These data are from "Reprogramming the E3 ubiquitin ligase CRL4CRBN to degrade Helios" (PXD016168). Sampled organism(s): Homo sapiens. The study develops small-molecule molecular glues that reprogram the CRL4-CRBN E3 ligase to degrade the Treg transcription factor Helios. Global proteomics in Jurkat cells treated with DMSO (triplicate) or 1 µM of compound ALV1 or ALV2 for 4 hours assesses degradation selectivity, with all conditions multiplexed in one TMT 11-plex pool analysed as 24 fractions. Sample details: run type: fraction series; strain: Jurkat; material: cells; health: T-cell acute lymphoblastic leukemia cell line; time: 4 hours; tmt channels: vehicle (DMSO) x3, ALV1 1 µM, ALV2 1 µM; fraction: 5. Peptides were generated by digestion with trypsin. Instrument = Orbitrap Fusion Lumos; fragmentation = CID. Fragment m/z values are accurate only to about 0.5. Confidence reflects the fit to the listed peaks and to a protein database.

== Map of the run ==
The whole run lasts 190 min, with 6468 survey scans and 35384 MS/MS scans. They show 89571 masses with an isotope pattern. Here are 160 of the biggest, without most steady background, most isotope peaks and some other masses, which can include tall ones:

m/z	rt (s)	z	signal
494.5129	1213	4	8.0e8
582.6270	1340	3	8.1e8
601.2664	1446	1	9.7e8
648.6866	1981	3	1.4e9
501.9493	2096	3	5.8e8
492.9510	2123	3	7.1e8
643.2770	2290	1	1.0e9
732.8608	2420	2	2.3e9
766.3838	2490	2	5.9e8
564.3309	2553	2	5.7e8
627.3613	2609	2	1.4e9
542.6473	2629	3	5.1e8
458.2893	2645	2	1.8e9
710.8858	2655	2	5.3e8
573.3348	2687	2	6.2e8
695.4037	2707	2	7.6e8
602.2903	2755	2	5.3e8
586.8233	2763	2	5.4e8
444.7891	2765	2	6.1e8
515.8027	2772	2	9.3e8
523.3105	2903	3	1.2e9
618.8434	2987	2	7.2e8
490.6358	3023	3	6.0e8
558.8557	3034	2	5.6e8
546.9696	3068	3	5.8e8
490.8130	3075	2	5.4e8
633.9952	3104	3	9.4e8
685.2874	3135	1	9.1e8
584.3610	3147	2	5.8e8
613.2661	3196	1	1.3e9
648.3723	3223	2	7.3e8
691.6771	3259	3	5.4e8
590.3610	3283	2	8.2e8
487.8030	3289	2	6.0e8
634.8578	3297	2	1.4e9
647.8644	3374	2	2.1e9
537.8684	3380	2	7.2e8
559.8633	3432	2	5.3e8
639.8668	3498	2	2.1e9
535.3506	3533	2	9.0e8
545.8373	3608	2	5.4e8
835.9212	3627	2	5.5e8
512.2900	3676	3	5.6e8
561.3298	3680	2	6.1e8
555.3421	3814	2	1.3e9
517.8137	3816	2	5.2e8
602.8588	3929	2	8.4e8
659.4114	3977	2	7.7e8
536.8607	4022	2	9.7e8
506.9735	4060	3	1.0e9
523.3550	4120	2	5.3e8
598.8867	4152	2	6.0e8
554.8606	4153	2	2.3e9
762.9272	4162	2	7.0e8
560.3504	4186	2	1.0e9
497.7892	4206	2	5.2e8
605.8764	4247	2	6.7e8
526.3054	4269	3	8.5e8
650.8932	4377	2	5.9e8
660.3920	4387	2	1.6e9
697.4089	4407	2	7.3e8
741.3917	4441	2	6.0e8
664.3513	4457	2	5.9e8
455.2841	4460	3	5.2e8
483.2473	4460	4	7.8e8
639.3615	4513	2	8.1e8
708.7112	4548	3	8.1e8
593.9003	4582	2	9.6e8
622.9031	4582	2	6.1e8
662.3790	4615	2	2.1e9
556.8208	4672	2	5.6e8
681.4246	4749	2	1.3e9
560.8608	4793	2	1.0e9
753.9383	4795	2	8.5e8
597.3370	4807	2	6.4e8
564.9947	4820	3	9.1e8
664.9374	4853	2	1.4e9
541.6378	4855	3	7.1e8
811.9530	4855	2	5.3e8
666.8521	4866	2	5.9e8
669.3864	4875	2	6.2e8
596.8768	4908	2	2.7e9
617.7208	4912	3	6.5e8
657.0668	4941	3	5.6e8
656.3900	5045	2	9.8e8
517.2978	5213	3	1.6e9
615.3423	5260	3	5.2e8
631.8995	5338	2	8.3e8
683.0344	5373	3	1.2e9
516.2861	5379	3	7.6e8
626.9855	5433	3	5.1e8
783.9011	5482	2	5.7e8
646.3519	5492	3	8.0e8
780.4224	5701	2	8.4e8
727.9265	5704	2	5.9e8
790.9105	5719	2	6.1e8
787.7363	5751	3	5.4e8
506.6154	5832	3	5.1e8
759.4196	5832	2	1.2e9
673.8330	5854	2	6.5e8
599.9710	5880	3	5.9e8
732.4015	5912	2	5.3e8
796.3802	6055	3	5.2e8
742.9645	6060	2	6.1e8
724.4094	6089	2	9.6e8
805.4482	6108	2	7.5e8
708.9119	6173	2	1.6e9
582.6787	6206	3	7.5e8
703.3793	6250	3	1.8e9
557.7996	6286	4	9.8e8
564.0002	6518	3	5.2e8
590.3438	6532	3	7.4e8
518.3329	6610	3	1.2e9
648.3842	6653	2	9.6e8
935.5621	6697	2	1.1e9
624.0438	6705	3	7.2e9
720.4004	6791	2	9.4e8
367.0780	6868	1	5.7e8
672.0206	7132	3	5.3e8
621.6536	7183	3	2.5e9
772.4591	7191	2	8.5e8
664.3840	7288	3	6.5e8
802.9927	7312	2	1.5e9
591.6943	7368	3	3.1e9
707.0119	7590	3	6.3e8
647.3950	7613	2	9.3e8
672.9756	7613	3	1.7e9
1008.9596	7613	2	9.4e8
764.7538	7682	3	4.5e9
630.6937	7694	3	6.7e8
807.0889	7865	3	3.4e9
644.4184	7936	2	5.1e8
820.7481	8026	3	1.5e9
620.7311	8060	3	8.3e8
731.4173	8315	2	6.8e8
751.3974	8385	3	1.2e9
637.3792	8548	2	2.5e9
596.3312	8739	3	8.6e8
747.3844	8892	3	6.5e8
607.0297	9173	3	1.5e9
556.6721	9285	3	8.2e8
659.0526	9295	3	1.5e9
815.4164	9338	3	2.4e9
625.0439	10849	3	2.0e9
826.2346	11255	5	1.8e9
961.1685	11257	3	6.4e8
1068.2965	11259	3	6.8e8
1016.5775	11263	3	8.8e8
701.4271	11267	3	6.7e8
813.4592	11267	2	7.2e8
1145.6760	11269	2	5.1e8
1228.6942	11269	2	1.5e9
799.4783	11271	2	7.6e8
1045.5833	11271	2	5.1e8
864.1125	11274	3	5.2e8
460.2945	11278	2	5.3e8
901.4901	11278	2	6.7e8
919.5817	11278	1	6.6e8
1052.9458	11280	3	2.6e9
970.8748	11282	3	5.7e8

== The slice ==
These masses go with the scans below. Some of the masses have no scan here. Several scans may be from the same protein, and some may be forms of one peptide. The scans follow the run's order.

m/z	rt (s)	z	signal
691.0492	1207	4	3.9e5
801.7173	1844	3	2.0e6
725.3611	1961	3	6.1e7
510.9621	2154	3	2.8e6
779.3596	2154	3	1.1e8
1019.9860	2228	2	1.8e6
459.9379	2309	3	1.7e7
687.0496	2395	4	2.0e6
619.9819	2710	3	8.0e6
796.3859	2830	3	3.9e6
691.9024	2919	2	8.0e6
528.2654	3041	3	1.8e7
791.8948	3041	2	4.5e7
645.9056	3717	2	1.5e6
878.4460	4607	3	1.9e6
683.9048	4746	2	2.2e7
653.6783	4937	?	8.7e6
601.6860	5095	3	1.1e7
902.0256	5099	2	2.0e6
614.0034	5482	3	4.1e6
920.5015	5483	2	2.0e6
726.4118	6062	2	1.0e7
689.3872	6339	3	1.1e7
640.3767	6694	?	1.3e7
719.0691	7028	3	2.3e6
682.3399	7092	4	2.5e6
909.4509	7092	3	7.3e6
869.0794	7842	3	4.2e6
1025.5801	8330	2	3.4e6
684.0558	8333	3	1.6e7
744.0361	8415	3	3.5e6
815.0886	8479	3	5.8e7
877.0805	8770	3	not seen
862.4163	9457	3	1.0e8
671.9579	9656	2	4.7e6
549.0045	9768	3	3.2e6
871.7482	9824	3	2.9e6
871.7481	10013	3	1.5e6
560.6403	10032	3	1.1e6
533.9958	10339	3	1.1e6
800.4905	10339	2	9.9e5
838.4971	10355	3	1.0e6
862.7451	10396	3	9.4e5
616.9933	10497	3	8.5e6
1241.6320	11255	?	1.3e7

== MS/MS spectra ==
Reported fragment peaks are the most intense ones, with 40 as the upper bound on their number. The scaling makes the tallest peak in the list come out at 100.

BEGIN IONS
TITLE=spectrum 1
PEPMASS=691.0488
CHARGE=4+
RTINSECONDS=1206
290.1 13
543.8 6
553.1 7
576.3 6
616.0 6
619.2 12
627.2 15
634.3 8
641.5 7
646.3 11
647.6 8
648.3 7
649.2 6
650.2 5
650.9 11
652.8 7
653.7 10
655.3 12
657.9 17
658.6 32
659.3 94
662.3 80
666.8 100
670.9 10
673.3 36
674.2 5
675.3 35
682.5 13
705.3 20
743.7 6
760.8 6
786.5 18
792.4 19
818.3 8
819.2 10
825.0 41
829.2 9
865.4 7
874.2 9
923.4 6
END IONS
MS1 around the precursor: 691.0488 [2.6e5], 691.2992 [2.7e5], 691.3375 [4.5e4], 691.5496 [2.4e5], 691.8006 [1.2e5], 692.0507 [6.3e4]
Potential peptides:
1. [TMT6plex]-NM[Oxidation]VDLVNTHHLHSSS[Phospho]DDEDDR [very weak, 35%]
2. [TMT6plex]-NM[Oxidation]VDLVNTHHLHSS[Phospho]SDDEDDR [very weak, 30%]
3. [TMT6plex]-NM[Oxidation]VDLVNTHHLHS[Phospho]SSDDEDDR [very weak, 20%]
4. [TMT6plex]-NM[Oxidation]VDLVNT[Phospho]HHLHSSSDDEDDR [very weak, 5%]
From: Serine/threonine-protein phosphatase 6 regulatory subunit 1 (PPP6R1, Q9UPN7)
Peak annotations, assuming the first: 290.1 y2 | 666.8 p-H3PO4 4+ | 705.3 b4 | 786.5 b18 3+ | 818.3 b5 | 825.0 b19 3+ | 829.2 b12 2+ | 874.2 y15-H3PO4 2+

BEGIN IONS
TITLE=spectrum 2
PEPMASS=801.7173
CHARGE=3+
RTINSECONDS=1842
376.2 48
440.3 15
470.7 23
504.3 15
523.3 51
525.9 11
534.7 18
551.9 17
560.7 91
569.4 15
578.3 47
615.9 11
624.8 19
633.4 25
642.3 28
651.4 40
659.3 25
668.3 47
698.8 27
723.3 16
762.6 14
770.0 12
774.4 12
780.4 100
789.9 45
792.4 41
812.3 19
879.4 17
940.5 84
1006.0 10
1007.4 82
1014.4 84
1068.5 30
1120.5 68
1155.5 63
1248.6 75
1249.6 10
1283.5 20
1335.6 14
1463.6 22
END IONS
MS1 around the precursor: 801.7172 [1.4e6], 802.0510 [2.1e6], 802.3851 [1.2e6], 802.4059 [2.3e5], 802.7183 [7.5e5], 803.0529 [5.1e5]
Potential peptides:
1. [TMT6plex]-VSC[Carbamidomethyl]SESQLQSQC[Carbamidomethyl]EQM[Oxidation]K[TMT6plex] [very strong, 99%]
From: Coiled-coil domain-containing protein 186 (CCDC186, Q7Z3E2)
Peak annotations: 376.2 y1 | 440.3 b6 2+ | 470.7 y5 2+ | 504.3 b7 2+ | 523.3 y2 | 534.7 y6 2+ | 551.9 b8-H2O 2+ | 560.7 b8 2+ | 578.3 y7 2+ | 615.9 b9-H2O 2+ | 624.8 b9 2+ | 633.4 y8-H2O 2+ or y3-H2O | 642.3 y8 2+ | 651.4 y3 | 659.3 b10-H2O 2+ | 668.3 b10 2+ | 698.8 y9 2+ | 723.3 b11-H2O 2+ | 762.6 y10 2+ | 774.4 b5-H2O | 780.4 y4 | 792.4 b5 | 812.3 b12 2+ | 879.4 b6 | 940.5 y5 | 1007.4 b7 | 1014.4 b15 2+ | 1068.5 y6 | 1120.5 b8 | 1155.5 y7 | 1248.6 b9 | 1249.6 b9 13C | 1283.5 y8 | 1335.6 b10 | 1463.6 b11

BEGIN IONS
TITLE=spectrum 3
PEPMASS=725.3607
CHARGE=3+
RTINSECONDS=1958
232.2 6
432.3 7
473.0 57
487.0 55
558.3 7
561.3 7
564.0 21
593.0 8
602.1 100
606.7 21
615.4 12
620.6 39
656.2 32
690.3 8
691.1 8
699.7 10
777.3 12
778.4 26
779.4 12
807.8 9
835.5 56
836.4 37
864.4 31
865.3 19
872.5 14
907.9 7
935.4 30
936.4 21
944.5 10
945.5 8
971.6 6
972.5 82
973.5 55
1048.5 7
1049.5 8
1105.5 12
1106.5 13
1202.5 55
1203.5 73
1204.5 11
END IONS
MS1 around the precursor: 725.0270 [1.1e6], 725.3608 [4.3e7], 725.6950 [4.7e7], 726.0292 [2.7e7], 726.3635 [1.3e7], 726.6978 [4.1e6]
Potential peptides:
1. [TMT6plex]-GTGLGYGHPGLASSEEAEGR [very strong, 99%]
From: RNA-binding protein 6 (RBM6, P78332)
Peak annotations: 232.2 y2 | 432.3 y4 | 487.0 b8 2+ | 558.3 b4 | 561.3 y5 | 564.0 b10 2+ | 593.0 y12-H2O 2+ | 602.1 y12 2+ | 615.4 b5 | 620.6 b11 2+ | 656.2 b12 2+ | 690.3 y6 | 699.7 b13 2+ | 777.3 y7 | 778.4 b6 | 779.4 b6 13C | 807.8 b15 2+ | 835.5 b7 | 836.4 b7 13C | 864.4 y8 | 907.9 b17 2+ | 935.4 y9 | 936.4 y9 13C | 944.5 y19 2+ or a8 | 972.5 b8 | 973.5 b8 13C | 1048.5 y10 | 1105.5 y11 | 1202.5 y12

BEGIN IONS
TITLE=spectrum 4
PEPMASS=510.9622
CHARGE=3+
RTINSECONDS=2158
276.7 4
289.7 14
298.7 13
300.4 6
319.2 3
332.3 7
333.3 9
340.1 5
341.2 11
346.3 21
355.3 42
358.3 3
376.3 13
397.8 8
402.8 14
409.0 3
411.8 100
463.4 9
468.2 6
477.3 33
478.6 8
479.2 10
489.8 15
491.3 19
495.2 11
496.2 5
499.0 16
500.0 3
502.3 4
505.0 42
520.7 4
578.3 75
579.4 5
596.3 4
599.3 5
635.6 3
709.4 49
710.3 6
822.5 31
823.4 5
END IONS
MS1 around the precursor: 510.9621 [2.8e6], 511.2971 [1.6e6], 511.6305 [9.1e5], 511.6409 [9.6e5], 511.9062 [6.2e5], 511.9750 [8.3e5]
Potential peptides:
1. [TMT6plex]-QHTILMSDK[TMT6plex] [very strong, 99%]
From: Microtubule-actin cross-linking factor 1, isoforms 1/2/3/4/5 (MACF1, Q9UPN3)
Peak annotations: 289.7 y3 2+ or b3-H2O 2+ | 298.7 b3 2+ | 346.3 b4-H2O 2+ or y4-H2O 2+ | 355.3 y4 2+ or b4 2+ | 376.3 y1 | 402.8 b5-H2O 2+ or y5-H2O 2+ | 411.8 y5 2+ or b5 2+ | 477.3 b6 2+ or b2-H2O | 491.3 y2 | 495.2 b2 | 505.0 p-H2O 3+ | 520.7 b7 2+ | 578.3 y3 | 596.3 b3 | 709.4 y4 or b4 | 822.5 y5 or b5

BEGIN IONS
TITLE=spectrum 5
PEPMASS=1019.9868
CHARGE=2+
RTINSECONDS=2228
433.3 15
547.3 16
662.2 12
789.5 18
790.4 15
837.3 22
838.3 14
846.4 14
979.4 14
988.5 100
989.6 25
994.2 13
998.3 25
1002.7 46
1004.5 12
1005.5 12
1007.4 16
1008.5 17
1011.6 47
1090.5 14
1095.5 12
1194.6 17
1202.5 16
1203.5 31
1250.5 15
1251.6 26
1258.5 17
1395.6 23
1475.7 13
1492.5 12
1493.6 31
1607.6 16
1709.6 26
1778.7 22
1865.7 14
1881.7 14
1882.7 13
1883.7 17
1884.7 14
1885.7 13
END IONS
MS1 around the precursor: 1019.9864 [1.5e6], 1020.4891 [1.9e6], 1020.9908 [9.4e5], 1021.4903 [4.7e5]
Potential peptides:
1. [TMT6plex]-TSENQGWGLGTNSSESR [strong, 90%]
From: Ataxin-7-like protein 3 (ATXN7L3, Q14CW9)
Peak annotations: 547.3 b3 | 662.2 y6-NH3 | 789.5 b5 | 837.3 y8 | 838.3 y8 13C | 846.4 b6 | 1004.5 a7 | 1007.4 y10 | 1202.5 b9 | 1250.5 y12 | 1475.7 y14-NH3 | 1492.5 y14

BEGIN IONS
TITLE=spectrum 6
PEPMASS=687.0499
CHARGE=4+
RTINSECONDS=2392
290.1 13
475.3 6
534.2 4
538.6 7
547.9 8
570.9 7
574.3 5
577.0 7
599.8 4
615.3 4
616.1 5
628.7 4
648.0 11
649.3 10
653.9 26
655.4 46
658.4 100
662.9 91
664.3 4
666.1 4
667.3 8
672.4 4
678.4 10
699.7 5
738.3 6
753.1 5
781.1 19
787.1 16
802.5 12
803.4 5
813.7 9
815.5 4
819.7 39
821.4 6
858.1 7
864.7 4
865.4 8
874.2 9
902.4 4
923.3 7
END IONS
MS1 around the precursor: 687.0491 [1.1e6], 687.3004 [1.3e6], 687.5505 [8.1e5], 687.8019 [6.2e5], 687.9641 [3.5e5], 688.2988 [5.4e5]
Potential peptides:
1. [TMT6plex]-NMVDLVNTHHLHSSS[Phospho]DDEDDR [weak, 40%]
2. [TMT6plex]-NMVDLVNTHHLHSS[Phospho]SDDEDDR [very weak, 25%]
3. [TMT6plex]-NMVDLVNTHHLHS[Phospho]SSDDEDDR [very weak, 20%]
From: Serine/threonine-protein phosphatase 6 regulatory subunit 1 (PPP6R1, Q9UPN7)
Peak annotations, assuming the first: 290.1 y2 | 475.3 b2 | 534.2 y4 | 574.3 b3 | 649.3 y5 | 653.9 y17-H3PO4 3+ | 662.9 p-H3PO4 4+ | 678.4 y11 2+ | 781.1 b18 3+ | 787.1 b19-H3PO4 3+ | 802.5 b5 | 803.4 b5 13C | 815.5 y13 2+ | 819.7 b19 3+ | 864.7 b13 2+ | 874.2 y15-H3PO4 2+

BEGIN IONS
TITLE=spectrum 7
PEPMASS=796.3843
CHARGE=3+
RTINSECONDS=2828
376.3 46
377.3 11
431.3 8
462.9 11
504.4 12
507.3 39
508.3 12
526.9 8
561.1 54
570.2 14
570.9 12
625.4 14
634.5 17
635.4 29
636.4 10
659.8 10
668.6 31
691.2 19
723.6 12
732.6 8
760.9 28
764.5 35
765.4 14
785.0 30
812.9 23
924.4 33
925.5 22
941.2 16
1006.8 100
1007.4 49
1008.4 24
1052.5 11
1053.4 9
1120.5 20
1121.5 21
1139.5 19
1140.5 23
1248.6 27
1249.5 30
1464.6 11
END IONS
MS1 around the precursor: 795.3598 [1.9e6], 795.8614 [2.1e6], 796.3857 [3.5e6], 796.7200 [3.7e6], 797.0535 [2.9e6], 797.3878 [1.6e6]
Against scan 2, the neutral mass is about 16.00 Da lighter. The peaks in common include scan 2's b7, b7 2+, b8, b8 2+, b9, b10 2+ and y1. Shifted by that mass, divided by the ion's charge: that scan's b15 2+ to 1006.8, y2 to 507.3, y3 to 635.4, y4 to 764.5, y5 to 924.4.
Potential peptides:
1. [TMT6plex]-VSC[Carbamidomethyl]SESQLQSQC[Carbamidomethyl]EQMK[TMT6plex] [very strong, 99%]
From: Coiled-coil domain-containing protein 186 (CCDC186, Q7Z3E2)
Peak annotations: 376.3 y1 | 377.3 y1 13C | 462.9 y5 2+ | 504.4 b7 2+ | 507.3 y2 | 508.3 y2 13C | 526.9 y6 2+ | 561.1 b8 2+ | 570.2 y7 2+ | 634.5 y8 2+ | 635.4 y3 | 636.4 y3 13C | 659.8 b10-H2O 2+ or b10-NH3 2+ | 668.6 b10 2+ | 691.2 y9 2+ | 723.6 b11-H2O 2+ | 732.6 b11 2+ | 764.5 y4 | 765.4 y4 13C | 924.4 y5 | 925.5 y5 13C | 941.2 b14 2+ | 1006.8 b15 2+ | 1007.4 b7 | 1008.4 b7 13C | 1052.5 y6 | 1053.4 y6 13C | 1120.5 b8 | 1121.5 y7-H2O | 1139.5 y7 | 1248.6 b9

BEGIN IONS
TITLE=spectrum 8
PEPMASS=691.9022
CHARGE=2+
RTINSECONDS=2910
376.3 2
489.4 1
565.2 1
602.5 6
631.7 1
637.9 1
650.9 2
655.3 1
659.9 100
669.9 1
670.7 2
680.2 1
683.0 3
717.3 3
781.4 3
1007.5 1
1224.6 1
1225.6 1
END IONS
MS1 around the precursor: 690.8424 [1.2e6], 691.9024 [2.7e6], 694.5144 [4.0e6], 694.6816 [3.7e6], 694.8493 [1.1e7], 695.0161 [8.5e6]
Potential peptides:
1. [TMT6plex]-TM[Oxidation]TSDILK[TMT6plex] [strong, 90%]
From: Mitotic spindle assembly checkpoint protein MAD2B (MAD2L2, Q9UI95)
Peak annotations: 376.3 y1 | 489.4 y2 | 602.5 y3 | 683.0 p-H2O 2+ | 717.3 y4 | 781.4 b5

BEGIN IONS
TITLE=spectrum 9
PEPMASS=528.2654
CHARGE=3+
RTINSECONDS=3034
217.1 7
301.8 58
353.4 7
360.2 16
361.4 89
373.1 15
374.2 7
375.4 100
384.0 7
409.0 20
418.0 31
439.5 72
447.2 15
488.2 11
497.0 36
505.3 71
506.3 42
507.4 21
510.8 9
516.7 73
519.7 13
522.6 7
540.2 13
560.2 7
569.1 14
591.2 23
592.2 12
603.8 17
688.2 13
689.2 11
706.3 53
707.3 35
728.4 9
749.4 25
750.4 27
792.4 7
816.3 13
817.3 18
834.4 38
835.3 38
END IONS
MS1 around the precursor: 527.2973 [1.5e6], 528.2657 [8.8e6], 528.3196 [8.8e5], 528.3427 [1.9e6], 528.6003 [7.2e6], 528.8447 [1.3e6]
Potential peptides:
1. [TMT6plex]-FQPFQDGSSGQR [very strong, 99%]
From: MMS19 nucleotide excision repair protein homolog (MMS19, Q96T76)
Peak annotations: 360.2 y3 | 418.0 y8 2+ | 447.2 y4 | 497.0 b6 2+ | 505.3 b2 | 540.2 y10 2+ | 569.1 b8 2+ | 591.2 y6 | 603.8 y11 2+ | 688.2 y7-H2O | 706.3 y7 | 749.4 b4 | 816.3 y8-H2O | 817.3 y8-NH3 | 834.4 y8

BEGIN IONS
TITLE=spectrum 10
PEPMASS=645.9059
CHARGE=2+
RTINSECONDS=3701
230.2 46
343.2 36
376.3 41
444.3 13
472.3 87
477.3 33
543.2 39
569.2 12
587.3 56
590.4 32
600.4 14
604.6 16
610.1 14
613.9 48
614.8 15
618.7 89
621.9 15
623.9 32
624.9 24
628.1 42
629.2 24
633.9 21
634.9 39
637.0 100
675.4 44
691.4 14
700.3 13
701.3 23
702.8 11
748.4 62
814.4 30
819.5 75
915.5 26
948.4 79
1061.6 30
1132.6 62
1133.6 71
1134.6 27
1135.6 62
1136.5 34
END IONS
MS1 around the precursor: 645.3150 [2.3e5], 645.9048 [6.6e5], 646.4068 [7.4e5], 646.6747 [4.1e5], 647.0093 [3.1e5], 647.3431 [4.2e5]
Potential peptides:
1. [TMT6plex]-LEAGTLTK[TMT6plex] [very strong, 99%]
From: Neuralized-like protein 4 (NEURL4, Q96JN8)
Peak annotations: 343.2 b1 | 376.3 y1 | 444.3 a2 | 472.3 b2 | 477.3 y2 | 543.2 b3 | 590.4 y3 | 600.4 b4 | 637.0 p-H2O 2+ | 691.4 y4 | 701.3 b5 | 748.4 y5 | 814.4 b6 | 819.5 y6 | 915.5 b7 | 948.4 y7

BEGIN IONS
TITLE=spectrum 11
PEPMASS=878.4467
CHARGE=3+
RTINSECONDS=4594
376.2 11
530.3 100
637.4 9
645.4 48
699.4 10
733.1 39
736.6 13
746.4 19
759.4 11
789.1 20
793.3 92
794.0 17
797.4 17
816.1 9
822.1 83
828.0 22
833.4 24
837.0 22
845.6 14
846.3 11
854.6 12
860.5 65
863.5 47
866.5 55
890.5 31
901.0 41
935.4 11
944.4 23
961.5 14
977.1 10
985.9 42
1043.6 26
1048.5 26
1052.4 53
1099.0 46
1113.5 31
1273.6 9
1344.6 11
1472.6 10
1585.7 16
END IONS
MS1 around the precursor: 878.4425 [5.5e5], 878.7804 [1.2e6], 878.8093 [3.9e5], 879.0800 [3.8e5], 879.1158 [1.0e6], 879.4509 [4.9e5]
Potential peptides:
1. [TMT6plex]-ALQENDNVC[Carbamidomethyl]AQLSAGSTDPGK[TMT6plex] [very strong, 99%]
From: CCR4-NOT transcription complex subunit 10 (CNOT10, Q9H9A5)
Peak annotations: 376.2 y1 | 530.3 y3 | 645.4 y4 | 736.6 b11 2+ | 746.4 y5 | 793.3 b12 2+ | 828.0 b13-H2O 2+ | 833.4 y6 | 837.0 b13 2+ | 863.5 b14-H2O 2+ | 890.5 y7 | 901.0 b15 2+ | 935.4 b16-H2O 2+ | 944.4 b16 2+ or y8-NH3 | 961.5 y8 | 985.9 b17-H2O 2+ | 1043.6 b18-H2O 2+ | 1048.5 y9 | 1052.4 b18 2+ | 1113.5 b8 | 1273.6 b9 | 1344.6 b10 | 1472.6 b11 | 1585.7 b12

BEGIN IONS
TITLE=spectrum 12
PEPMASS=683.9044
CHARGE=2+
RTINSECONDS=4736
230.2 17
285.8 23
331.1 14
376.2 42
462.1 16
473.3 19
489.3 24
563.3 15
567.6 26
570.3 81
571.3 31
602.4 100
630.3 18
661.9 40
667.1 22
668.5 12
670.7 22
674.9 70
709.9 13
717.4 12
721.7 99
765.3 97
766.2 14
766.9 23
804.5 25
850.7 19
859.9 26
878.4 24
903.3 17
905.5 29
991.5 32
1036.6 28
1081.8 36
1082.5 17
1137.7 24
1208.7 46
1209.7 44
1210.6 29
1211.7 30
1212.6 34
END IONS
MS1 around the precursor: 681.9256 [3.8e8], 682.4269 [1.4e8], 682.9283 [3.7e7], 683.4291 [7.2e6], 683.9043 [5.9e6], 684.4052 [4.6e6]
Against scan 8, the neutral mass is about 16.00 Da lighter. Recurring here: scan 8's y1, y2, y3 and y4. Moved by the same mass: scan 8's b5 to 765.3.
Potential peptides:
1. [TMT6plex]-TMTSDILK[TMT6plex] [very strong, 99%]
From: Mitotic spindle assembly checkpoint protein MAD2B (MAD2L2, Q9UI95)
Peak annotations: 331.1 b1 | 376.2 y1 | 462.1 b2 | 489.3 y2 | 563.3 b3 | 602.4 y3 | 674.9 p-H2O 2+ | 717.4 y4 | 765.3 b5 | 766.2 b5 13C | 804.5 y5 | 878.4 b6 | 905.5 y6 | 991.5 b7 | 1036.6 y7

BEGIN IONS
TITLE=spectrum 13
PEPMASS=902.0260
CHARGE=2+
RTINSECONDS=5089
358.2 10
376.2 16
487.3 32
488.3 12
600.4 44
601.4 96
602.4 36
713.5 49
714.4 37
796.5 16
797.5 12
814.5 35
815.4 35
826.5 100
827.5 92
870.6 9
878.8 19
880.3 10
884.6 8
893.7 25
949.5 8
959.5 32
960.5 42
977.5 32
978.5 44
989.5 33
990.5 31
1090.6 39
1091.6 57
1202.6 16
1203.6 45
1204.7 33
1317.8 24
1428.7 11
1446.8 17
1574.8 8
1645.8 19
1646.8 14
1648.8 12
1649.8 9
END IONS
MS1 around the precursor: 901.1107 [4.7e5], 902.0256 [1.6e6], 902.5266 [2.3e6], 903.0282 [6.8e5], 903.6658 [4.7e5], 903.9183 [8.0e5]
Potential peptides:
1. [TMT6plex]-QELITYPQPQK[TMT6plex] [very strong, 99%]
From: RNA-binding protein 6 (RBM6, P78332)
Peak annotations: 358.2 b1 | 376.2 y1 | 487.3 b2 | 488.3 b2 13C | 600.4 b3 | 601.4 y3 | 602.4 y3 13C | 713.5 b4 | 796.5 b5-H2O | 814.5 b5 | 826.5 y5 | 949.5 a6 | 959.5 b6-H2O | 960.5 b6-NH3 | 977.5 b6 | 989.5 y6 | 1090.6 y7 | 1202.6 b8 | 1203.6 y8 | 1204.7 y8 13C

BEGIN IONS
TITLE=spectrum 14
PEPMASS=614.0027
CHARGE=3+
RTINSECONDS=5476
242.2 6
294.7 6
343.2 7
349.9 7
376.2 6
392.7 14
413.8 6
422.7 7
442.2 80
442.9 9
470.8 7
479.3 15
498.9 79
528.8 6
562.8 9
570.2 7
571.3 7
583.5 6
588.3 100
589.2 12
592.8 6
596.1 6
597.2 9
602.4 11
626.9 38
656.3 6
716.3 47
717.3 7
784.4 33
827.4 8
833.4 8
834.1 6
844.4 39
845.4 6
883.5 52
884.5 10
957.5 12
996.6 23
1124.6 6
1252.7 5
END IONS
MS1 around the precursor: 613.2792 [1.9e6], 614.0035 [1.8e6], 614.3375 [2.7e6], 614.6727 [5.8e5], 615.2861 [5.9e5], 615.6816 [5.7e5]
Potential peptides:
1. [TMT6plex]-LPSEQVLQQPMNAR [very strong, 99%]
From: Microtubule-actin cross-linking factor 1, isoforms 1/2/3/4/5 (MACF1, Q9UPN3)
Peak annotations: 294.7 y5 2+ | 392.7 b5 2+ | 422.7 y7 2+ | 442.2 b6 2+ | 479.3 y8 2+ | 498.9 b7 2+ | 528.8 y9 2+ | 562.8 b8 2+ | 570.2 y5-H2O | 571.3 y5-NH3 | 588.3 y5 | 589.2 y5 13C | 592.8 y10 2+ | 626.9 b9 2+ | 656.3 b4 | 716.3 y6 | 717.3 y6 13C | 784.4 b5 | 827.4 y7-NH3 | 833.4 b13 2+ | 844.4 y7 | 845.4 y7 13C | 883.5 b6 | 884.5 b6 13C | 957.5 y8 | 996.6 b7 | 1124.6 b8 | 1252.7 b9

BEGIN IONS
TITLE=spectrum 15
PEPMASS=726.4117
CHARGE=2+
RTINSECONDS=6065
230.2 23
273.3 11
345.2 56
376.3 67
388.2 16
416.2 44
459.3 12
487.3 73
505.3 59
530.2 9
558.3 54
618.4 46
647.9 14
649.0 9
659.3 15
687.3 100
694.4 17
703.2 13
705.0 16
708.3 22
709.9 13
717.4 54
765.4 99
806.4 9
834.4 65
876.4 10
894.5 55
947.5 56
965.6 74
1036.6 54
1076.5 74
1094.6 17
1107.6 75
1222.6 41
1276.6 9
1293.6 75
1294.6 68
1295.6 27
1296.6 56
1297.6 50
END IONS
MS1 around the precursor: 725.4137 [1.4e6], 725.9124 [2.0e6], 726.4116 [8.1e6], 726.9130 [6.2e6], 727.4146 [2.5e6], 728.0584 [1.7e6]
Potential peptides:
1. [TMT6plex]-DAAAEFLEK[TMT6plex] [very strong, 99%]
From: Kelch-like protein 25 (KLHL25, Q9H0H3)
Peak annotations: 345.2 b1 | 376.3 y1 | 388.2 a2 | 416.2 b2 | 459.3 a3 | 487.3 b3 | 505.3 y2 | 558.3 b4 | 618.4 y3 | 659.3 a5 | 687.3 b5 | 717.4 p-H2O 2+ | 765.4 y4 | 806.4 a6 | 834.4 b6 | 876.4 y5-H2O | 894.5 y5 | 947.5 b7 | 965.6 y6 | 1036.6 y7 | 1076.5 b8 | 1107.6 y8

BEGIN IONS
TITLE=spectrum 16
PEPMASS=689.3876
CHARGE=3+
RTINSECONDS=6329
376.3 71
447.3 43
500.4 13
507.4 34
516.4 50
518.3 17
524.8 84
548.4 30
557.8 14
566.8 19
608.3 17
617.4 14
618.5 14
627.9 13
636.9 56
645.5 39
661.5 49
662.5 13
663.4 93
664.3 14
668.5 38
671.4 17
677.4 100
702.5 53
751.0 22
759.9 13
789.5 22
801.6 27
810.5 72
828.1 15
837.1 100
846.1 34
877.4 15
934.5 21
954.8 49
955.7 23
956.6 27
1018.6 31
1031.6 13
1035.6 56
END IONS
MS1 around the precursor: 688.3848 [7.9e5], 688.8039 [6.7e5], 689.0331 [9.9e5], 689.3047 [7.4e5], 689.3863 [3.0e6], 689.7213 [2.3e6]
Potential peptides:
1. [TMT6plex]-ILETTM[Oxidation]TPTGIDTAK[TMT6plex] [strong, 90%]
From: Synergin gamma (SYNRG, Q9UMZ2)
Peak annotations: 376.3 y1 | 447.3 y2 | 516.4 y8 2+ | 518.3 b7 2+ | 548.4 y3 | 557.8 b8-H2O 2+ or y9-H2O 2+ | 566.8 y9 2+ or b8 2+ | 617.4 b9 2+ | 636.9 b10-H2O 2+ | 663.4 y4 | 664.3 y4 13C | 702.5 b11 2+ | 751.0 b12-H2O 2+ | 759.9 b12 2+ | 801.6 b13-H2O 2+ | 810.5 b13 2+ | 837.1 b14-H2O 2+ | 846.1 b14 2+ | 934.5 y7 or b6 | 1031.6 y8 | 1035.6 b7

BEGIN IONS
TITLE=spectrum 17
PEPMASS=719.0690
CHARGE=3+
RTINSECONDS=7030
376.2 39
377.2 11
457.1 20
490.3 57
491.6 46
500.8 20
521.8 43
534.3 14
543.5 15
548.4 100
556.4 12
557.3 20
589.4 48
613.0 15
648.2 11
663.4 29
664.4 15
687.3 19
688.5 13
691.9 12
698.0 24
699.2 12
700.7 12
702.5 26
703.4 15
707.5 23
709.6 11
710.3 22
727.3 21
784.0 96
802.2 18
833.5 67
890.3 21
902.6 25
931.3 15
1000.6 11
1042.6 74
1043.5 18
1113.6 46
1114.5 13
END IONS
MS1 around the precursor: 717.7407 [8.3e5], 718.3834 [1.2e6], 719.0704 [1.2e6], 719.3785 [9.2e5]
Potential peptides:
1. [TMT6plex]-AGHVGFDSLPDQLVNK[TMT6plex] [very strong, 99%]
From: Septin-6 (SEPTIN6, Q14141)
Peak annotations: 376.2 y1 | 377.2 y1 13C | 490.3 y2 | 500.8 b8 2+ | 521.8 y7 2+ | 548.4 b9-H2O 2+ | 557.3 b9 2+ | 589.4 y3 | 613.0 y9-H2O 2+ or y15-H2O 3+ | 663.4 b11 2+ | 702.5 y4 | 703.4 y4 13C | 727.3 b12 2+ | 784.0 b13 2+ | 833.5 b14 2+ | 1042.6 y7 | 1043.5 y7 13C | 1113.6 b9 | 1114.5 b9 13C

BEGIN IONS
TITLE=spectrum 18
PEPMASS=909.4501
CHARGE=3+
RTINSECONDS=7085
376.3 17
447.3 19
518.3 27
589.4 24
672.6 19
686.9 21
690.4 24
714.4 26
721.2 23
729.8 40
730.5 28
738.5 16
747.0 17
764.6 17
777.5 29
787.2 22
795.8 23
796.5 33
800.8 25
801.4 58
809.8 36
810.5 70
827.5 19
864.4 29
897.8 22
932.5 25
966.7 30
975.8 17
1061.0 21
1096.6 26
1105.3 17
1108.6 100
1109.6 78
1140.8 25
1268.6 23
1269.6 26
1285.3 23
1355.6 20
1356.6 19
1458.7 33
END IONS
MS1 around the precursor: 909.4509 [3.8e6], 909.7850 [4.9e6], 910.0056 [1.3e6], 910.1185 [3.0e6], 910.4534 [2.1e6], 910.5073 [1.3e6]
Potential peptides:
1. [TMT6plex]-ELLELSC[Carbamidomethyl]C[Carbamidomethyl]HSC[Carbamidomethyl]PFSSTAAAK[TMT6plex] [very strong, 99%]
From: MMS19 nucleotide excision repair protein homolog (MMS19, Q96T76)
Peak annotations: 376.3 y1 | 447.3 y2 | 518.3 y3 | 589.4 y4 | 690.4 y5 | 714.4 b4 | 729.8 b10 2+ | 747.0 y12 2+ | 777.5 y6 | 800.8 b11-H2O 2+ | 809.8 b11 2+ | 827.5 b5 | 864.4 y7 | 966.7 b14-H2O 2+ | 975.8 b14 2+ | 1105.3 b17 2+ | 1108.6 y9 | 1109.6 y9 13C | 1140.8 b18 2+ | 1268.6 y10 | 1355.6 y11 | 1356.6 y11 13C | 1458.7 b10

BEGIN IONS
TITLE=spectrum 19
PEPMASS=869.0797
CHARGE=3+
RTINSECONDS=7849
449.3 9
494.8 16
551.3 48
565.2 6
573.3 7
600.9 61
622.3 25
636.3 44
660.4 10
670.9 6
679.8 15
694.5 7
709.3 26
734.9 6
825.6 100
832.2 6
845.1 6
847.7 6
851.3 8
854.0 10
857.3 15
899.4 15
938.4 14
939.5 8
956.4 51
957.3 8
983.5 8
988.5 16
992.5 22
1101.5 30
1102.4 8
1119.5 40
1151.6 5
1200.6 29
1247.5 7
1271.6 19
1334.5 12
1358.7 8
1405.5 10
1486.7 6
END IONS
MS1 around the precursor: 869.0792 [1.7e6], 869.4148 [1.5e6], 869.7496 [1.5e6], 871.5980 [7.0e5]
Potential peptides:
1. [TMT6plex]-LTESPC[Carbamidomethyl]ALVASQYGW[Trp->Kynurenin]SGNM[Oxidation]ER [strong, 90%]
From: Endoplasmin (HSP90B1, P14625)
Peak annotations: 494.8 b7 2+ | 551.3 b8 2+ | 565.2 y4 | 573.3 b3 | 600.9 b9 2+ | 622.3 y5 | 636.3 b10 2+ | 660.4 b4 | 670.9 b11-H2O 2+ | 679.8 b11 2+ | 694.5 y12-H2O 2+ | 709.3 y6 | 734.9 b12-H2O 2+ | 825.6 b13 2+ | 854.0 b14 2+ | 899.4 y7 | 938.4 y8-H2O | 939.5 y8-H2O 13C | 956.4 y8 | 957.3 y8 13C | 983.5 b16-H2O 2+ | 988.5 b7 | 992.5 b16 2+ | 1101.5 b8 | 1119.5 y9 | 1151.6 b19 2+ | 1200.6 b9 | 1247.5 y10 | 1271.6 b10 | 1334.5 y11 | 1358.7 b11 | 1405.5 y12

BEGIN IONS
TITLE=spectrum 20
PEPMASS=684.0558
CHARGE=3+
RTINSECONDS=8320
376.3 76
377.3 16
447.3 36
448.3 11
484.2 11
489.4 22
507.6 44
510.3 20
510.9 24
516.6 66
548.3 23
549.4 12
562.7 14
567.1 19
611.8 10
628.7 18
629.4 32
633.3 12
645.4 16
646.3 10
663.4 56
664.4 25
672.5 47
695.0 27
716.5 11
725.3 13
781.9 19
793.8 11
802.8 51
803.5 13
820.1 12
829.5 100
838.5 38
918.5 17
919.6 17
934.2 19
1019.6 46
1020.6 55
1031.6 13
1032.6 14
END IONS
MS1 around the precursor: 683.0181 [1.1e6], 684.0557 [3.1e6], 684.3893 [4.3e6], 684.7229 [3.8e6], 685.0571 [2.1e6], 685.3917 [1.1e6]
Relative to scan 16, this peptide measures about 16.00 Da lighter. Shared peaks include scan 16's y1, y2, y3, y4, y8 and y8 2+. Moved by the same mass, divided by the ion's charge: scan 16's b7 to 1019.6, b7 2+ to 510.3, b13 2+ to 802.8.
Potential peptides:
1. [TMT6plex]-ILETTMTPTGIDTAK[TMT6plex] [very strong, 99%]
From: Synergin gamma (SYNRG, Q9UMZ2)
Peak annotations: 376.3 y1 | 377.3 y1 13C | 447.3 y2 | 448.3 y2 13C | 510.3 b7 2+ | 516.6 y8 2+ | 548.3 y3 | 567.1 y9 2+ | 645.4 y4-H2O | 663.4 y4 | 664.4 y4 13C | 802.8 b13 2+ | 918.5 b6 | 1019.6 b7 | 1031.6 y8

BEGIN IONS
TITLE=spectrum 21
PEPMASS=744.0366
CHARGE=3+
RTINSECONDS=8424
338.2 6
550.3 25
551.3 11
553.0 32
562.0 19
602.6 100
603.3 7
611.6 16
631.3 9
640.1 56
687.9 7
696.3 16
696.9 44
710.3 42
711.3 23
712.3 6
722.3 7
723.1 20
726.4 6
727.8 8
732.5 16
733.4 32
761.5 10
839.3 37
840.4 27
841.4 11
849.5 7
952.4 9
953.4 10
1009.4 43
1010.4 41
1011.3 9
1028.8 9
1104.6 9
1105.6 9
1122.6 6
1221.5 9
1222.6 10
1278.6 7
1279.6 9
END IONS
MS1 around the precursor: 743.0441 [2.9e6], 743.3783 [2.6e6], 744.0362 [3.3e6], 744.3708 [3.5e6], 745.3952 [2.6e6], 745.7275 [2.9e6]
Potential peptides:
1. [TMT6plex]-ELYTLDGTVGIEC[Carbamidomethyl]PDYR [very strong, 99%]
From: FAST kinase domain-containing protein 5, mitochondrial (FASTKD5, Q7L8L6)
Peak annotations: 338.2 y2 | 550.3 y4 | 551.3 y4 13C | 553.0 b8-H2O 2+ | 562.0 b8 2+ | 602.6 b9-H2O 2+ | 611.6 b9 2+ | 631.3 b10-H2O 2+ or b10-NH3 2+ | 640.1 b10 2+ | 696.3 b11 2+ | 710.3 y5 | 711.3 y5 13C | 839.3 y6 | 849.5 b5 | 952.4 y7 | 1009.4 y8 | 1028.8 b16 2+ | 1104.6 b8-H2O | 1122.6 b8 | 1221.5 b9 | 1278.6 b10

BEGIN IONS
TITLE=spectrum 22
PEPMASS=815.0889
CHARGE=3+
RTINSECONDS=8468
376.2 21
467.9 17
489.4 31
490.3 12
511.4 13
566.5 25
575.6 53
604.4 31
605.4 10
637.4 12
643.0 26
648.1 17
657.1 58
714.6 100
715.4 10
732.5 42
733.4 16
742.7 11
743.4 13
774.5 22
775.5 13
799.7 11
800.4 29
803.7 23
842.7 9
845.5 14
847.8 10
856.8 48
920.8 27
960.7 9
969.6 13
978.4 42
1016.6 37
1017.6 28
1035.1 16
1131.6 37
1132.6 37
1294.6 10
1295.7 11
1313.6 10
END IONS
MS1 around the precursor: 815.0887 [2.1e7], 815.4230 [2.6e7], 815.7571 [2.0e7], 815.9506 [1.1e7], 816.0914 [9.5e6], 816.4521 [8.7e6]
Potential peptides: no confident match

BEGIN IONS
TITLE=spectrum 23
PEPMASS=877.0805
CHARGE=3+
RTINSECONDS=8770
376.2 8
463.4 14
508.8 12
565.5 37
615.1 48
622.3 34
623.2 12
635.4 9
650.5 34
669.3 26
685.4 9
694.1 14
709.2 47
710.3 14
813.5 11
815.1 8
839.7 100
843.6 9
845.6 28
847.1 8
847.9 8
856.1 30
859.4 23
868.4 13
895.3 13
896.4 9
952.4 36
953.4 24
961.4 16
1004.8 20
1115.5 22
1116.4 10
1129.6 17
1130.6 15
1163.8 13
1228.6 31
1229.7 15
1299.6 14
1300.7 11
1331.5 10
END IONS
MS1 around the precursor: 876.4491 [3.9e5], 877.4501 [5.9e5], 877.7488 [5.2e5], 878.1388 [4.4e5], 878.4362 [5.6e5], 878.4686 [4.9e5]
Potential peptides:
1. [TMT6plex]-LTES[Formyl]PC[Carbamidomethyl]ALVASQYGWSGNM[Oxidation]ER [very weak, 25%]
2. [TMT6plex]-LT[Formyl]ESPC[Carbamidomethyl]ALVASQYGWSGNM[Oxidation]ER [very weak, 15%]
From: Endoplasmin (HSP90B1, P14625), if the peptide is right
Peak annotations, assuming the first: 508.8 b7 2+ | 565.5 y4 or b8 2+ | 615.1 b9 2+ | 622.3 y5 | 623.2 y5 13C | 650.5 b10 2+ | 694.1 b11 2+ | 709.2 y6 | 710.3 y6 13C | 839.7 b13 2+ | 868.4 b14 2+ | 895.3 y7 | 896.4 y7 13C | 952.4 y8 | 953.4 y8 13C | 961.4 b15 2+ | 1004.8 b16 2+ | 1115.5 y9 | 1116.4 y9 13C | 1129.6 b8 | 1130.6 b8 13C | 1163.8 b19 2+ | 1228.6 b9 | 1229.7 b9 13C | 1299.6 b10 | 1300.7 b10 13C

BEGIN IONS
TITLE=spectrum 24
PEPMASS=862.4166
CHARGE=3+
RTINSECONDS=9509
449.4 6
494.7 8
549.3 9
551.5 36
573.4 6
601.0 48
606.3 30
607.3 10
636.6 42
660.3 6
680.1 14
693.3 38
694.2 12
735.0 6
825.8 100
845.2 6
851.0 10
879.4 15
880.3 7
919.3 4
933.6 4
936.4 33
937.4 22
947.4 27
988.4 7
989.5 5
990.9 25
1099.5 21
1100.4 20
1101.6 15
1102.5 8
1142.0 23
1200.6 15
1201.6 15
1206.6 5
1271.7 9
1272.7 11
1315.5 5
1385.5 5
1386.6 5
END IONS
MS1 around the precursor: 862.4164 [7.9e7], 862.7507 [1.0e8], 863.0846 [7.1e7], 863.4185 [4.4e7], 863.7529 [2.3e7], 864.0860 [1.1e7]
Relative to scan 19, this peptide measures about 19.99 Da lighter. Recurring here: scan 19's b7 2+, b8 2+, b9, b9 2+, b10, b10 2+, b11 2+ and b13 2+. Moved by the same mass, divided by the ion's charge: scan 19's b19 2+ to 1142.0, y7 to 879.4, y8 to 936.4, y9 to 1099.5, y12 to 1385.5.
Potential peptides:
1. [TMT6plex]-LTESPC[Carbamidomethyl]ALVASQYGWSGNMER [very strong, 99%]
From: Endoplasmin (HSP90B1, P14625)
Peak annotations: 494.7 b7 2+ | 549.3 y4 | 551.5 b8 2+ | 573.4 b3 | 601.0 b9 2+ | 606.3 y5 | 607.3 y5 13C | 636.6 b10 2+ | 660.3 b4 | 680.1 b11 2+ | 693.3 y6 | 694.2 y6 13C | 735.0 b12-H2O 2+ | 825.8 b13 2+ | 879.4 y7 | 880.3 y7 13C | 919.3 y8-NH3 | 936.4 y8 | 937.4 y8 13C | 947.4 b15 2+ | 988.4 b7 | 989.5 b7 13C | 990.9 b16 2+ | 1099.5 y9 | 1142.0 b19 2+ | 1200.6 b9 | 1206.6 b20 2+ | 1271.7 b10 | 1385.5 y12

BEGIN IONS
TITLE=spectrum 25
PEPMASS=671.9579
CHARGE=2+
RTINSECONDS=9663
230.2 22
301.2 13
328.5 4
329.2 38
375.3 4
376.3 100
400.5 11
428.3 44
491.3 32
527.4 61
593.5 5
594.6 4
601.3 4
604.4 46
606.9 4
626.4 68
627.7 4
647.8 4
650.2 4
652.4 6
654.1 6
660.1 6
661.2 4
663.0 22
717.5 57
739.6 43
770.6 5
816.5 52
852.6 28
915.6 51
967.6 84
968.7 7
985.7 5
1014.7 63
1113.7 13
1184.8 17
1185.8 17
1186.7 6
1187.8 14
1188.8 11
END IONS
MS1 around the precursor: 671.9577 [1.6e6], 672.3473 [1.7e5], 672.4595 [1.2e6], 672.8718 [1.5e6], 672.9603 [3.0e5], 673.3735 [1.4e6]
Potential peptides:
1. [TMT6plex]-VVVVILDK[TMT6plex] [very strong, 99%]
From: Mitotic spindle assembly checkpoint protein MAD2B (MAD2L2, Q9UI95)
Peak annotations: 301.2 a1 | 329.2 b1 | 376.3 y1 | 428.3 b2 | 491.3 y2 | 527.4 b3 | 604.4 y3 | 626.4 b4 | 663.0 p-H2O 2+ | 717.5 y4 | 739.6 b5 | 816.5 y5 | 852.6 b6 | 915.6 y6 | 967.6 b7 | 968.7 b7 13C | 1014.7 y7

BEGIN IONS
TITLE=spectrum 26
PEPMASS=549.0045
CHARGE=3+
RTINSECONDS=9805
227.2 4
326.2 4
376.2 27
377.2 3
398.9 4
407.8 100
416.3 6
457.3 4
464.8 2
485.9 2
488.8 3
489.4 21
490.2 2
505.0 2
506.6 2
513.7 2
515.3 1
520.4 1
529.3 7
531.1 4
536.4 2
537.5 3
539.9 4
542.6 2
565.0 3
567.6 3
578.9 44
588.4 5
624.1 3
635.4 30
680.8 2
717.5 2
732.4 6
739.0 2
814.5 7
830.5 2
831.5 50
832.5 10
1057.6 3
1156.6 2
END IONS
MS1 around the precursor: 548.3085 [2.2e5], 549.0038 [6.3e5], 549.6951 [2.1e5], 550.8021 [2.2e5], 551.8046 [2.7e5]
Potential peptides:
1. [TMT6plex]-LYPEVPEVLK[TMT6plex] [very strong, 99%]
From: Magnesium-dependent phosphatase 1 (MDP1, Q86V88)
Peak annotations: 376.2 y1 | 377.2 y1 13C | 398.9 y5-H2O 2+ | 407.8 y5 2+ | 416.3 b5 2+ | 457.3 y6 2+ | 489.4 y2 | 490.2 y2 13C | 529.3 b7 2+ | 578.9 b8 2+ | 588.4 y3 | 635.4 b9 2+ | 717.5 y4 | 732.4 b4 | 814.5 y5 | 831.5 b5 | 832.5 b5 13C | 1057.6 b7 | 1156.6 b8

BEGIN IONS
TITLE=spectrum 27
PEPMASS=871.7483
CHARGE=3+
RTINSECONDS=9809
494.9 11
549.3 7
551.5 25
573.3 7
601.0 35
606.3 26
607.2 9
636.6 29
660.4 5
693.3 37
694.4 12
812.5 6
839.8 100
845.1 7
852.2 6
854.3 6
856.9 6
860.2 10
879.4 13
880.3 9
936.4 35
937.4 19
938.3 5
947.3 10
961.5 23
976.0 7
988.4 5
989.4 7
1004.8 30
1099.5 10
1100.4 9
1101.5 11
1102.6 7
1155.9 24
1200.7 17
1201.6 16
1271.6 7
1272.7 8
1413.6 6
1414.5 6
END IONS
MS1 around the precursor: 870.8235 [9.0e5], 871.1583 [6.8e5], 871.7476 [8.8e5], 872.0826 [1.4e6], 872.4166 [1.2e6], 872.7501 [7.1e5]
Against scan 24, this peptide measures about 28.00 Da heavier. Shared peaks include that scan's b10, b10 2+, y4, y5, y6, y7, y8 and y9. Shifted by that mass, divided by the ion's charge: scan 24's b13 2+ to 839.8, b16 2+ to 1004.8, b19 2+ to 1155.9, y12 to 1413.6.
Potential peptides:
1. [TMT6plex]-LTESPC[Carbamidomethyl]ALVAS[Formyl]QYGWSGNMER [strong, 90%]
From: Endoplasmin (HSP90B1, P14625)
Peak annotations: 494.9 b7 2+ | 549.3 y4 | 551.5 b8 2+ | 573.3 b3 | 601.0 b9 2+ | 606.3 y5 | 607.2 y5 13C | 636.6 b10 2+ | 660.4 b4 | 693.3 y6 | 694.4 y6 13C | 839.8 b13 2+ | 879.4 y7 | 880.3 y7 13C | 936.4 y8 | 937.4 y8 13C | 988.4 b7 | 1004.8 b16 2+ | 1099.5 y9 | 1100.4 y9 13C | 1101.5 b8 | 1102.6 b8 13C | 1155.9 b19 2+ | 1200.7 b9 | 1201.6 b9 13C | 1271.6 b10 | 1413.6 y12 | 1414.5 y12 13C

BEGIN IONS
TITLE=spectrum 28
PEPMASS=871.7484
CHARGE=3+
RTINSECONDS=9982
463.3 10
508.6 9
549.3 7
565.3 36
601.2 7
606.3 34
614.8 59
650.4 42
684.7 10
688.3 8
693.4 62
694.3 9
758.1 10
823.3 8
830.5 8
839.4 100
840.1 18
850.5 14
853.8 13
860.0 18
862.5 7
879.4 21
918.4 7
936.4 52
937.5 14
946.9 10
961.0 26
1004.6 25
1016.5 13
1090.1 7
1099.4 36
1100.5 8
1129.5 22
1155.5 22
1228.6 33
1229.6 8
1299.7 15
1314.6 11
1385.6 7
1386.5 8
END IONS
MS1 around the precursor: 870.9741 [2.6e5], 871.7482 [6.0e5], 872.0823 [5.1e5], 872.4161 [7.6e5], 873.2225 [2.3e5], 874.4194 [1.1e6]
Potential peptides:
1. [TMT6plex]-LT[Formyl]ESPC[Carbamidomethyl]ALVASQYGWSGNMER [weak, 50%]
2. [TMT6plex]-LTES[Formyl]PC[Carbamidomethyl]ALVASQYGWSGNMER [weak, 40%]
From: Endoplasmin (HSP90B1, P14625)
Peak annotations, assuming the first: 549.3 y4 | 565.3 b8 2+ | 606.3 y5 | 650.4 b10 2+ | 688.3 b4 | 693.4 y12 2+ or y6 | 758.1 b12 2+ | 830.5 b13-H2O 2+ | 839.4 b13 2+ | 879.4 y7 | 918.4 y8-H2O | 936.4 y8 | 937.5 y8 13C | 961.0 b15 2+ | 1004.6 b16 2+ | 1016.5 b7 | 1090.1 b18 2+ | 1099.4 y9 | 1100.5 y9 13C | 1129.5 b8 | 1155.5 b19 2+ | 1228.6 b9 | 1229.6 b9 13C | 1299.7 b10 | 1314.6 y11 | 1385.6 y12

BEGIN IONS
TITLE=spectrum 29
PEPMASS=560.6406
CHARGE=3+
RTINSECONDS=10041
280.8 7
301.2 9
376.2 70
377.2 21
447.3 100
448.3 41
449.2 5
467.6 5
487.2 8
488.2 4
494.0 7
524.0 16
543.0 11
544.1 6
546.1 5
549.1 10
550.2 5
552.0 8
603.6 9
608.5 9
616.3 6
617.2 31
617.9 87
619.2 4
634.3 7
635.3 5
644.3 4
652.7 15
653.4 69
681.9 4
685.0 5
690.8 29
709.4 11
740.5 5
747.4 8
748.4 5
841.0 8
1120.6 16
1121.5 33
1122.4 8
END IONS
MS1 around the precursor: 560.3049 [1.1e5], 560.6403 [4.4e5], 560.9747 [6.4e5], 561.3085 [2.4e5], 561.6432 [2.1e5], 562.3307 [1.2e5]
Potential peptides:
1. NSVFSVLDEEIAK[TMT6plex] [very strong, 99%]
From: Microtubule-actin cross-linking factor 1, isoforms 1/2/3/4/5 (MACF1, Q9UPN3)
Peak annotations: 280.8 y3 2+ | 301.2 b3 | 376.2 y1 | 377.2 y1 13C | 447.3 y2 | 487.2 b9-H2O 2+ | 524.0 y7 2+ | 552.0 b10-H2O 2+ | 608.5 b11-H2O 2+ or y9-NH3 2+ | 616.3 b6-H2O | 617.2 y9 2+ or b11 2+ | 634.3 b6 | 652.7 b12 2+ | 690.8 y10 2+ | 747.4 b7 | 1120.6 b10

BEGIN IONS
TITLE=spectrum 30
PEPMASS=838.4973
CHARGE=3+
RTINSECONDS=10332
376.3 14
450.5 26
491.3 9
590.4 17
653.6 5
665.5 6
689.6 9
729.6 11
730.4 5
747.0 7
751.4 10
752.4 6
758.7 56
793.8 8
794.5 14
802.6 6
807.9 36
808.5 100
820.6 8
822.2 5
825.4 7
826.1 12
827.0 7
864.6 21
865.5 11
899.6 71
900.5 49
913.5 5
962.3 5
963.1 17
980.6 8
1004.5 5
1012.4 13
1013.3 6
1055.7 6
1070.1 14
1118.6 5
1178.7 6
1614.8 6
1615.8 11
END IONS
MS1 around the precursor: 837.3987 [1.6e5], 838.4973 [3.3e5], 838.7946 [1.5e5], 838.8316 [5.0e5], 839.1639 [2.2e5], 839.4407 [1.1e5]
Potential peptides:
1. [TMT6plex]-GHLLTIPPAEAEGVPLVVDK[TMT6plex] [very strong, 99%]
From: Microtubule-actin cross-linking factor 1, isoforms 1/2/3/4/5 (MACF1, Q9UPN3)
Peak annotations: 376.3 y1 | 450.5 y6 2+ | 491.3 y2 | 590.4 y3 | 665.5 b11 2+ | 689.6 y4 | 729.6 b12 2+ | 751.4 b5 | 752.4 b5 13C | 758.7 b13 2+ | 802.6 y5 | 807.9 b14 2+ | 825.4 y14 2+ | 864.6 b6 | 865.5 b6 13C | 899.6 y6 | 900.5 y6 13C | 913.5 b16 2+ | 1012.4 b18 2+ | 1055.7 y8 | 1070.1 b19 2+ | 1614.8 b14

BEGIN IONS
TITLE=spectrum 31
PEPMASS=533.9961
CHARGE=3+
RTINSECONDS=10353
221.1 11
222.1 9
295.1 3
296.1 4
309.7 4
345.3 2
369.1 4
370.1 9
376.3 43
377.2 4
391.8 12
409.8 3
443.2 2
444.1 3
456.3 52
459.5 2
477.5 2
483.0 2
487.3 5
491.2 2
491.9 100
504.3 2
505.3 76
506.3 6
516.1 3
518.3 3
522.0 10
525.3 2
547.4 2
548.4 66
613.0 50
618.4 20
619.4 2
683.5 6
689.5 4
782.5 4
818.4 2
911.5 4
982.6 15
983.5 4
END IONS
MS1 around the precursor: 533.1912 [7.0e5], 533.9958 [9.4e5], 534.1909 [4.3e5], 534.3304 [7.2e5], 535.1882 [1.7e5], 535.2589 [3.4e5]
Potential peptides:
1. [TMT6plex]-GPLSVVEAIEK[TMT6plex] [very strong, 99%]
From: Microtubule-actin cross-linking factor 1, isoforms 1/2/3/4/5 (MACF1, Q9UPN3)
Peak annotations: 309.7 y3 2+ | 345.3 y4 2+ | 376.3 y1 | 377.2 y1 13C | 391.8 b6 2+ | 409.8 y5 2+ | 456.3 b7 2+ | 487.3 y2-H2O | 491.9 b8 2+ | 505.3 y2 | 506.3 y2 13C | 548.4 b9 2+ | 613.0 b10 2+ | 618.4 y3 | 619.4 y3 13C | 683.5 b5 | 689.5 y4 | 782.5 b6 | 818.4 y5 | 911.5 b7 | 982.6 b8 | 983.5 b8 13C

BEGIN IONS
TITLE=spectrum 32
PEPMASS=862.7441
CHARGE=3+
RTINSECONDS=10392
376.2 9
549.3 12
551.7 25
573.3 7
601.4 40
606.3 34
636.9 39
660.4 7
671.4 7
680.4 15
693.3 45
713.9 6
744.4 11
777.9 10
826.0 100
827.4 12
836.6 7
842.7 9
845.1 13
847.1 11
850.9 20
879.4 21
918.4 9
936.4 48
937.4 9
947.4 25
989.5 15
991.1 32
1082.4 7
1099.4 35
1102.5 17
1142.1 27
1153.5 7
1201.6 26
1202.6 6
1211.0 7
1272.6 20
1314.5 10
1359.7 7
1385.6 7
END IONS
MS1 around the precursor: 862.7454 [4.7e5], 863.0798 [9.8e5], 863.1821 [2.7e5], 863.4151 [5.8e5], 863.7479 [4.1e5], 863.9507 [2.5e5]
Potential peptides: unidentified

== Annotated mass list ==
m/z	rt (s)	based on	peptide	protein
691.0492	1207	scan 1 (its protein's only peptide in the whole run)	[TMT6plex]-NM[Oxidation]VDLVNTHHLHSSS[Phospho]DDEDDR (site uncertain)	PPP6R1 (rests on one peptide)
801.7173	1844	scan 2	[TMT6plex]-VSC[Carbamidomethyl]SESQLQSQC[Carbamidomethyl]EQM[Oxidation]K[TMT6plex]	CCDC186
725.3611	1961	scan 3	[TMT6plex]-GTGLGYGHPGLASSEEAEGR	RBM6
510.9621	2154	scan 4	[TMT6plex]-QHTILMSDK[TMT6plex]	MACF1
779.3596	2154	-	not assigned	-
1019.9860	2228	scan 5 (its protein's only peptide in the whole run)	[TMT6plex]-TSENQGWGLGTNSSESR	ATXN7L3 (rests on one peptide)
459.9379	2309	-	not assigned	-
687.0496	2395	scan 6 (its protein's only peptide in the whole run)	[TMT6plex]-NMVDLVNTHHLHSSS[Phospho]DDEDDR (site uncertain)	PPP6R1 (rests on one peptide)
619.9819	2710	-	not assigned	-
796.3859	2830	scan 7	[TMT6plex]-VSC[Carbamidomethyl]SESQLQSQC[Carbamidomethyl]EQMK[TMT6plex]	CCDC186
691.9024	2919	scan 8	[TMT6plex]-TM[Oxidation]TSDILK[TMT6plex]	MAD2L2
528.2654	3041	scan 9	[TMT6plex]-FQPFQDGSSGQR	MMS19
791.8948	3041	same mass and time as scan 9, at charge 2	[TMT6plex]-FQPFQDGSSGQR	MMS19
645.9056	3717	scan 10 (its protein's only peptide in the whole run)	[TMT6plex]-LEAGTLTK[TMT6plex]	NEURL4 (rests on one peptide)
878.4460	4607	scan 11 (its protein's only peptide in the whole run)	[TMT6plex]-ALQENDNVC[Carbamidomethyl]AQLSAGSTDPGK[TMT6plex]	CNOT10 (rests on one peptide)
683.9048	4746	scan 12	[TMT6plex]-TMTSDILK[TMT6plex]	MAD2L2
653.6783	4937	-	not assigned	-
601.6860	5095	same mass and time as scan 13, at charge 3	[TMT6plex]-QELITYPQPQK[TMT6plex]	RBM6
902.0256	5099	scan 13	[TMT6plex]-QELITYPQPQK[TMT6plex]	RBM6
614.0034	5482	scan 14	[TMT6plex]-LPSEQVLQQPMNAR	MACF1
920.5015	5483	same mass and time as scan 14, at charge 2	[TMT6plex]-LPSEQVLQQPMNAR	MACF1
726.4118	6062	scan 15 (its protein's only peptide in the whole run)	[TMT6plex]-DAAAEFLEK[TMT6plex]	KLHL25 (rests on one peptide)
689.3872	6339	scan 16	[TMT6plex]-ILETTM[Oxidation]TPTGIDTAK[TMT6plex]	SYNRG
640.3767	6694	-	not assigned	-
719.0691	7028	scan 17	[TMT6plex]-AGHVGFDSLPDQLVNK[TMT6plex]	SEPTIN6
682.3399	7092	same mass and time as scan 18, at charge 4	[TMT6plex]-ELLELSC[Carbamidomethyl]C[Carbamidomethyl]HSC[Carbamidomethyl]PFSSTAAAK[TMT6plex]	MMS19
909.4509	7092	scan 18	[TMT6plex]-ELLELSC[Carbamidomethyl]C[Carbamidomethyl]HSC[Carbamidomethyl]PFSSTAAAK[TMT6plex]	MMS19
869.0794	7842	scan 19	[TMT6plex]-LTESPC[Carbamidomethyl]ALVASQYGW[Trp->Kynurenin]SGNM[Oxidation]ER	HSP90B1
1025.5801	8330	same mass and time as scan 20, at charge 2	[TMT6plex]-ILETTMTPTGIDTAK[TMT6plex]	SYNRG
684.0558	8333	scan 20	[TMT6plex]-ILETTMTPTGIDTAK[TMT6plex]	SYNRG
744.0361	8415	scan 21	[TMT6plex]-ELYTLDGTVGIEC[Carbamidomethyl]PDYR	FASTKD5
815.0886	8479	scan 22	not assigned	-
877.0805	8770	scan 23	[TMT6plex]-LTES[Formyl]PC[Carbamidomethyl]ALVASQYGWSGNM[Oxidation]ER (only a guess)	HSP90B1, if the peptide is right
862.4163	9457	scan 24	[TMT6plex]-LTESPC[Carbamidomethyl]ALVASQYGWSGNMER	HSP90B1
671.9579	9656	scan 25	[TMT6plex]-VVVVILDK[TMT6plex]	MAD2L2
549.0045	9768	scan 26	[TMT6plex]-LYPEVPEVLK[TMT6plex]	MDP1
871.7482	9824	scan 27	[TMT6plex]-LTESPC[Carbamidomethyl]ALVAS[Formyl]QYGWSGNMER	HSP90B1
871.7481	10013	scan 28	[TMT6plex]-LT[Formyl]ESPC[Carbamidomethyl]ALVASQYGWSGNMER (site uncertain)	HSP90B1
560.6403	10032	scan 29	NSVFSVLDEEIAK[TMT6plex]	MACF1
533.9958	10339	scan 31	[TMT6plex]-GPLSVVEAIEK[TMT6plex]	MACF1
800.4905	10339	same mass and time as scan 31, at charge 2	[TMT6plex]-GPLSVVEAIEK[TMT6plex]	MACF1
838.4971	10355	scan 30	[TMT6plex]-GHLLTIPPAEAEGVPLVVDK[TMT6plex]	MACF1
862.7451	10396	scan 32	not assigned	-
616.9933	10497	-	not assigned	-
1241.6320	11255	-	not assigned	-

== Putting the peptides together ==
- Scans 3 and 13: 2 peptides of RNA-binding protein 6 (RBM6, P78332). These scans cover residues 570-580 and 1067-1086 of its 1123 residues.
- Scans 4, 14, 29, 30 and 31: 5 peptides of Microtubule-actin cross-linking factor 1, isoforms 1/2/3/4/5 (MACF1, Q9UPN3). These scans cover residues 332-340, 1211-1223, 1635-1645, 2134-2153 and 2962-2975 of its 7388 residues.
- Scans 8, 12 and 25: 2 peptides of Mitotic spindle assembly checkpoint protein MAD2B (MAD2L2, Q9UI95). These scans cover residues 83-90 and 191-198 of its 211 residues.
- Scans 9 and 18: 2 peptides of MMS19 nucleotide excision repair protein homolog (MMS19, Q96T76). These scans cover residues 701-712 and 740-759 of its 1030 residues.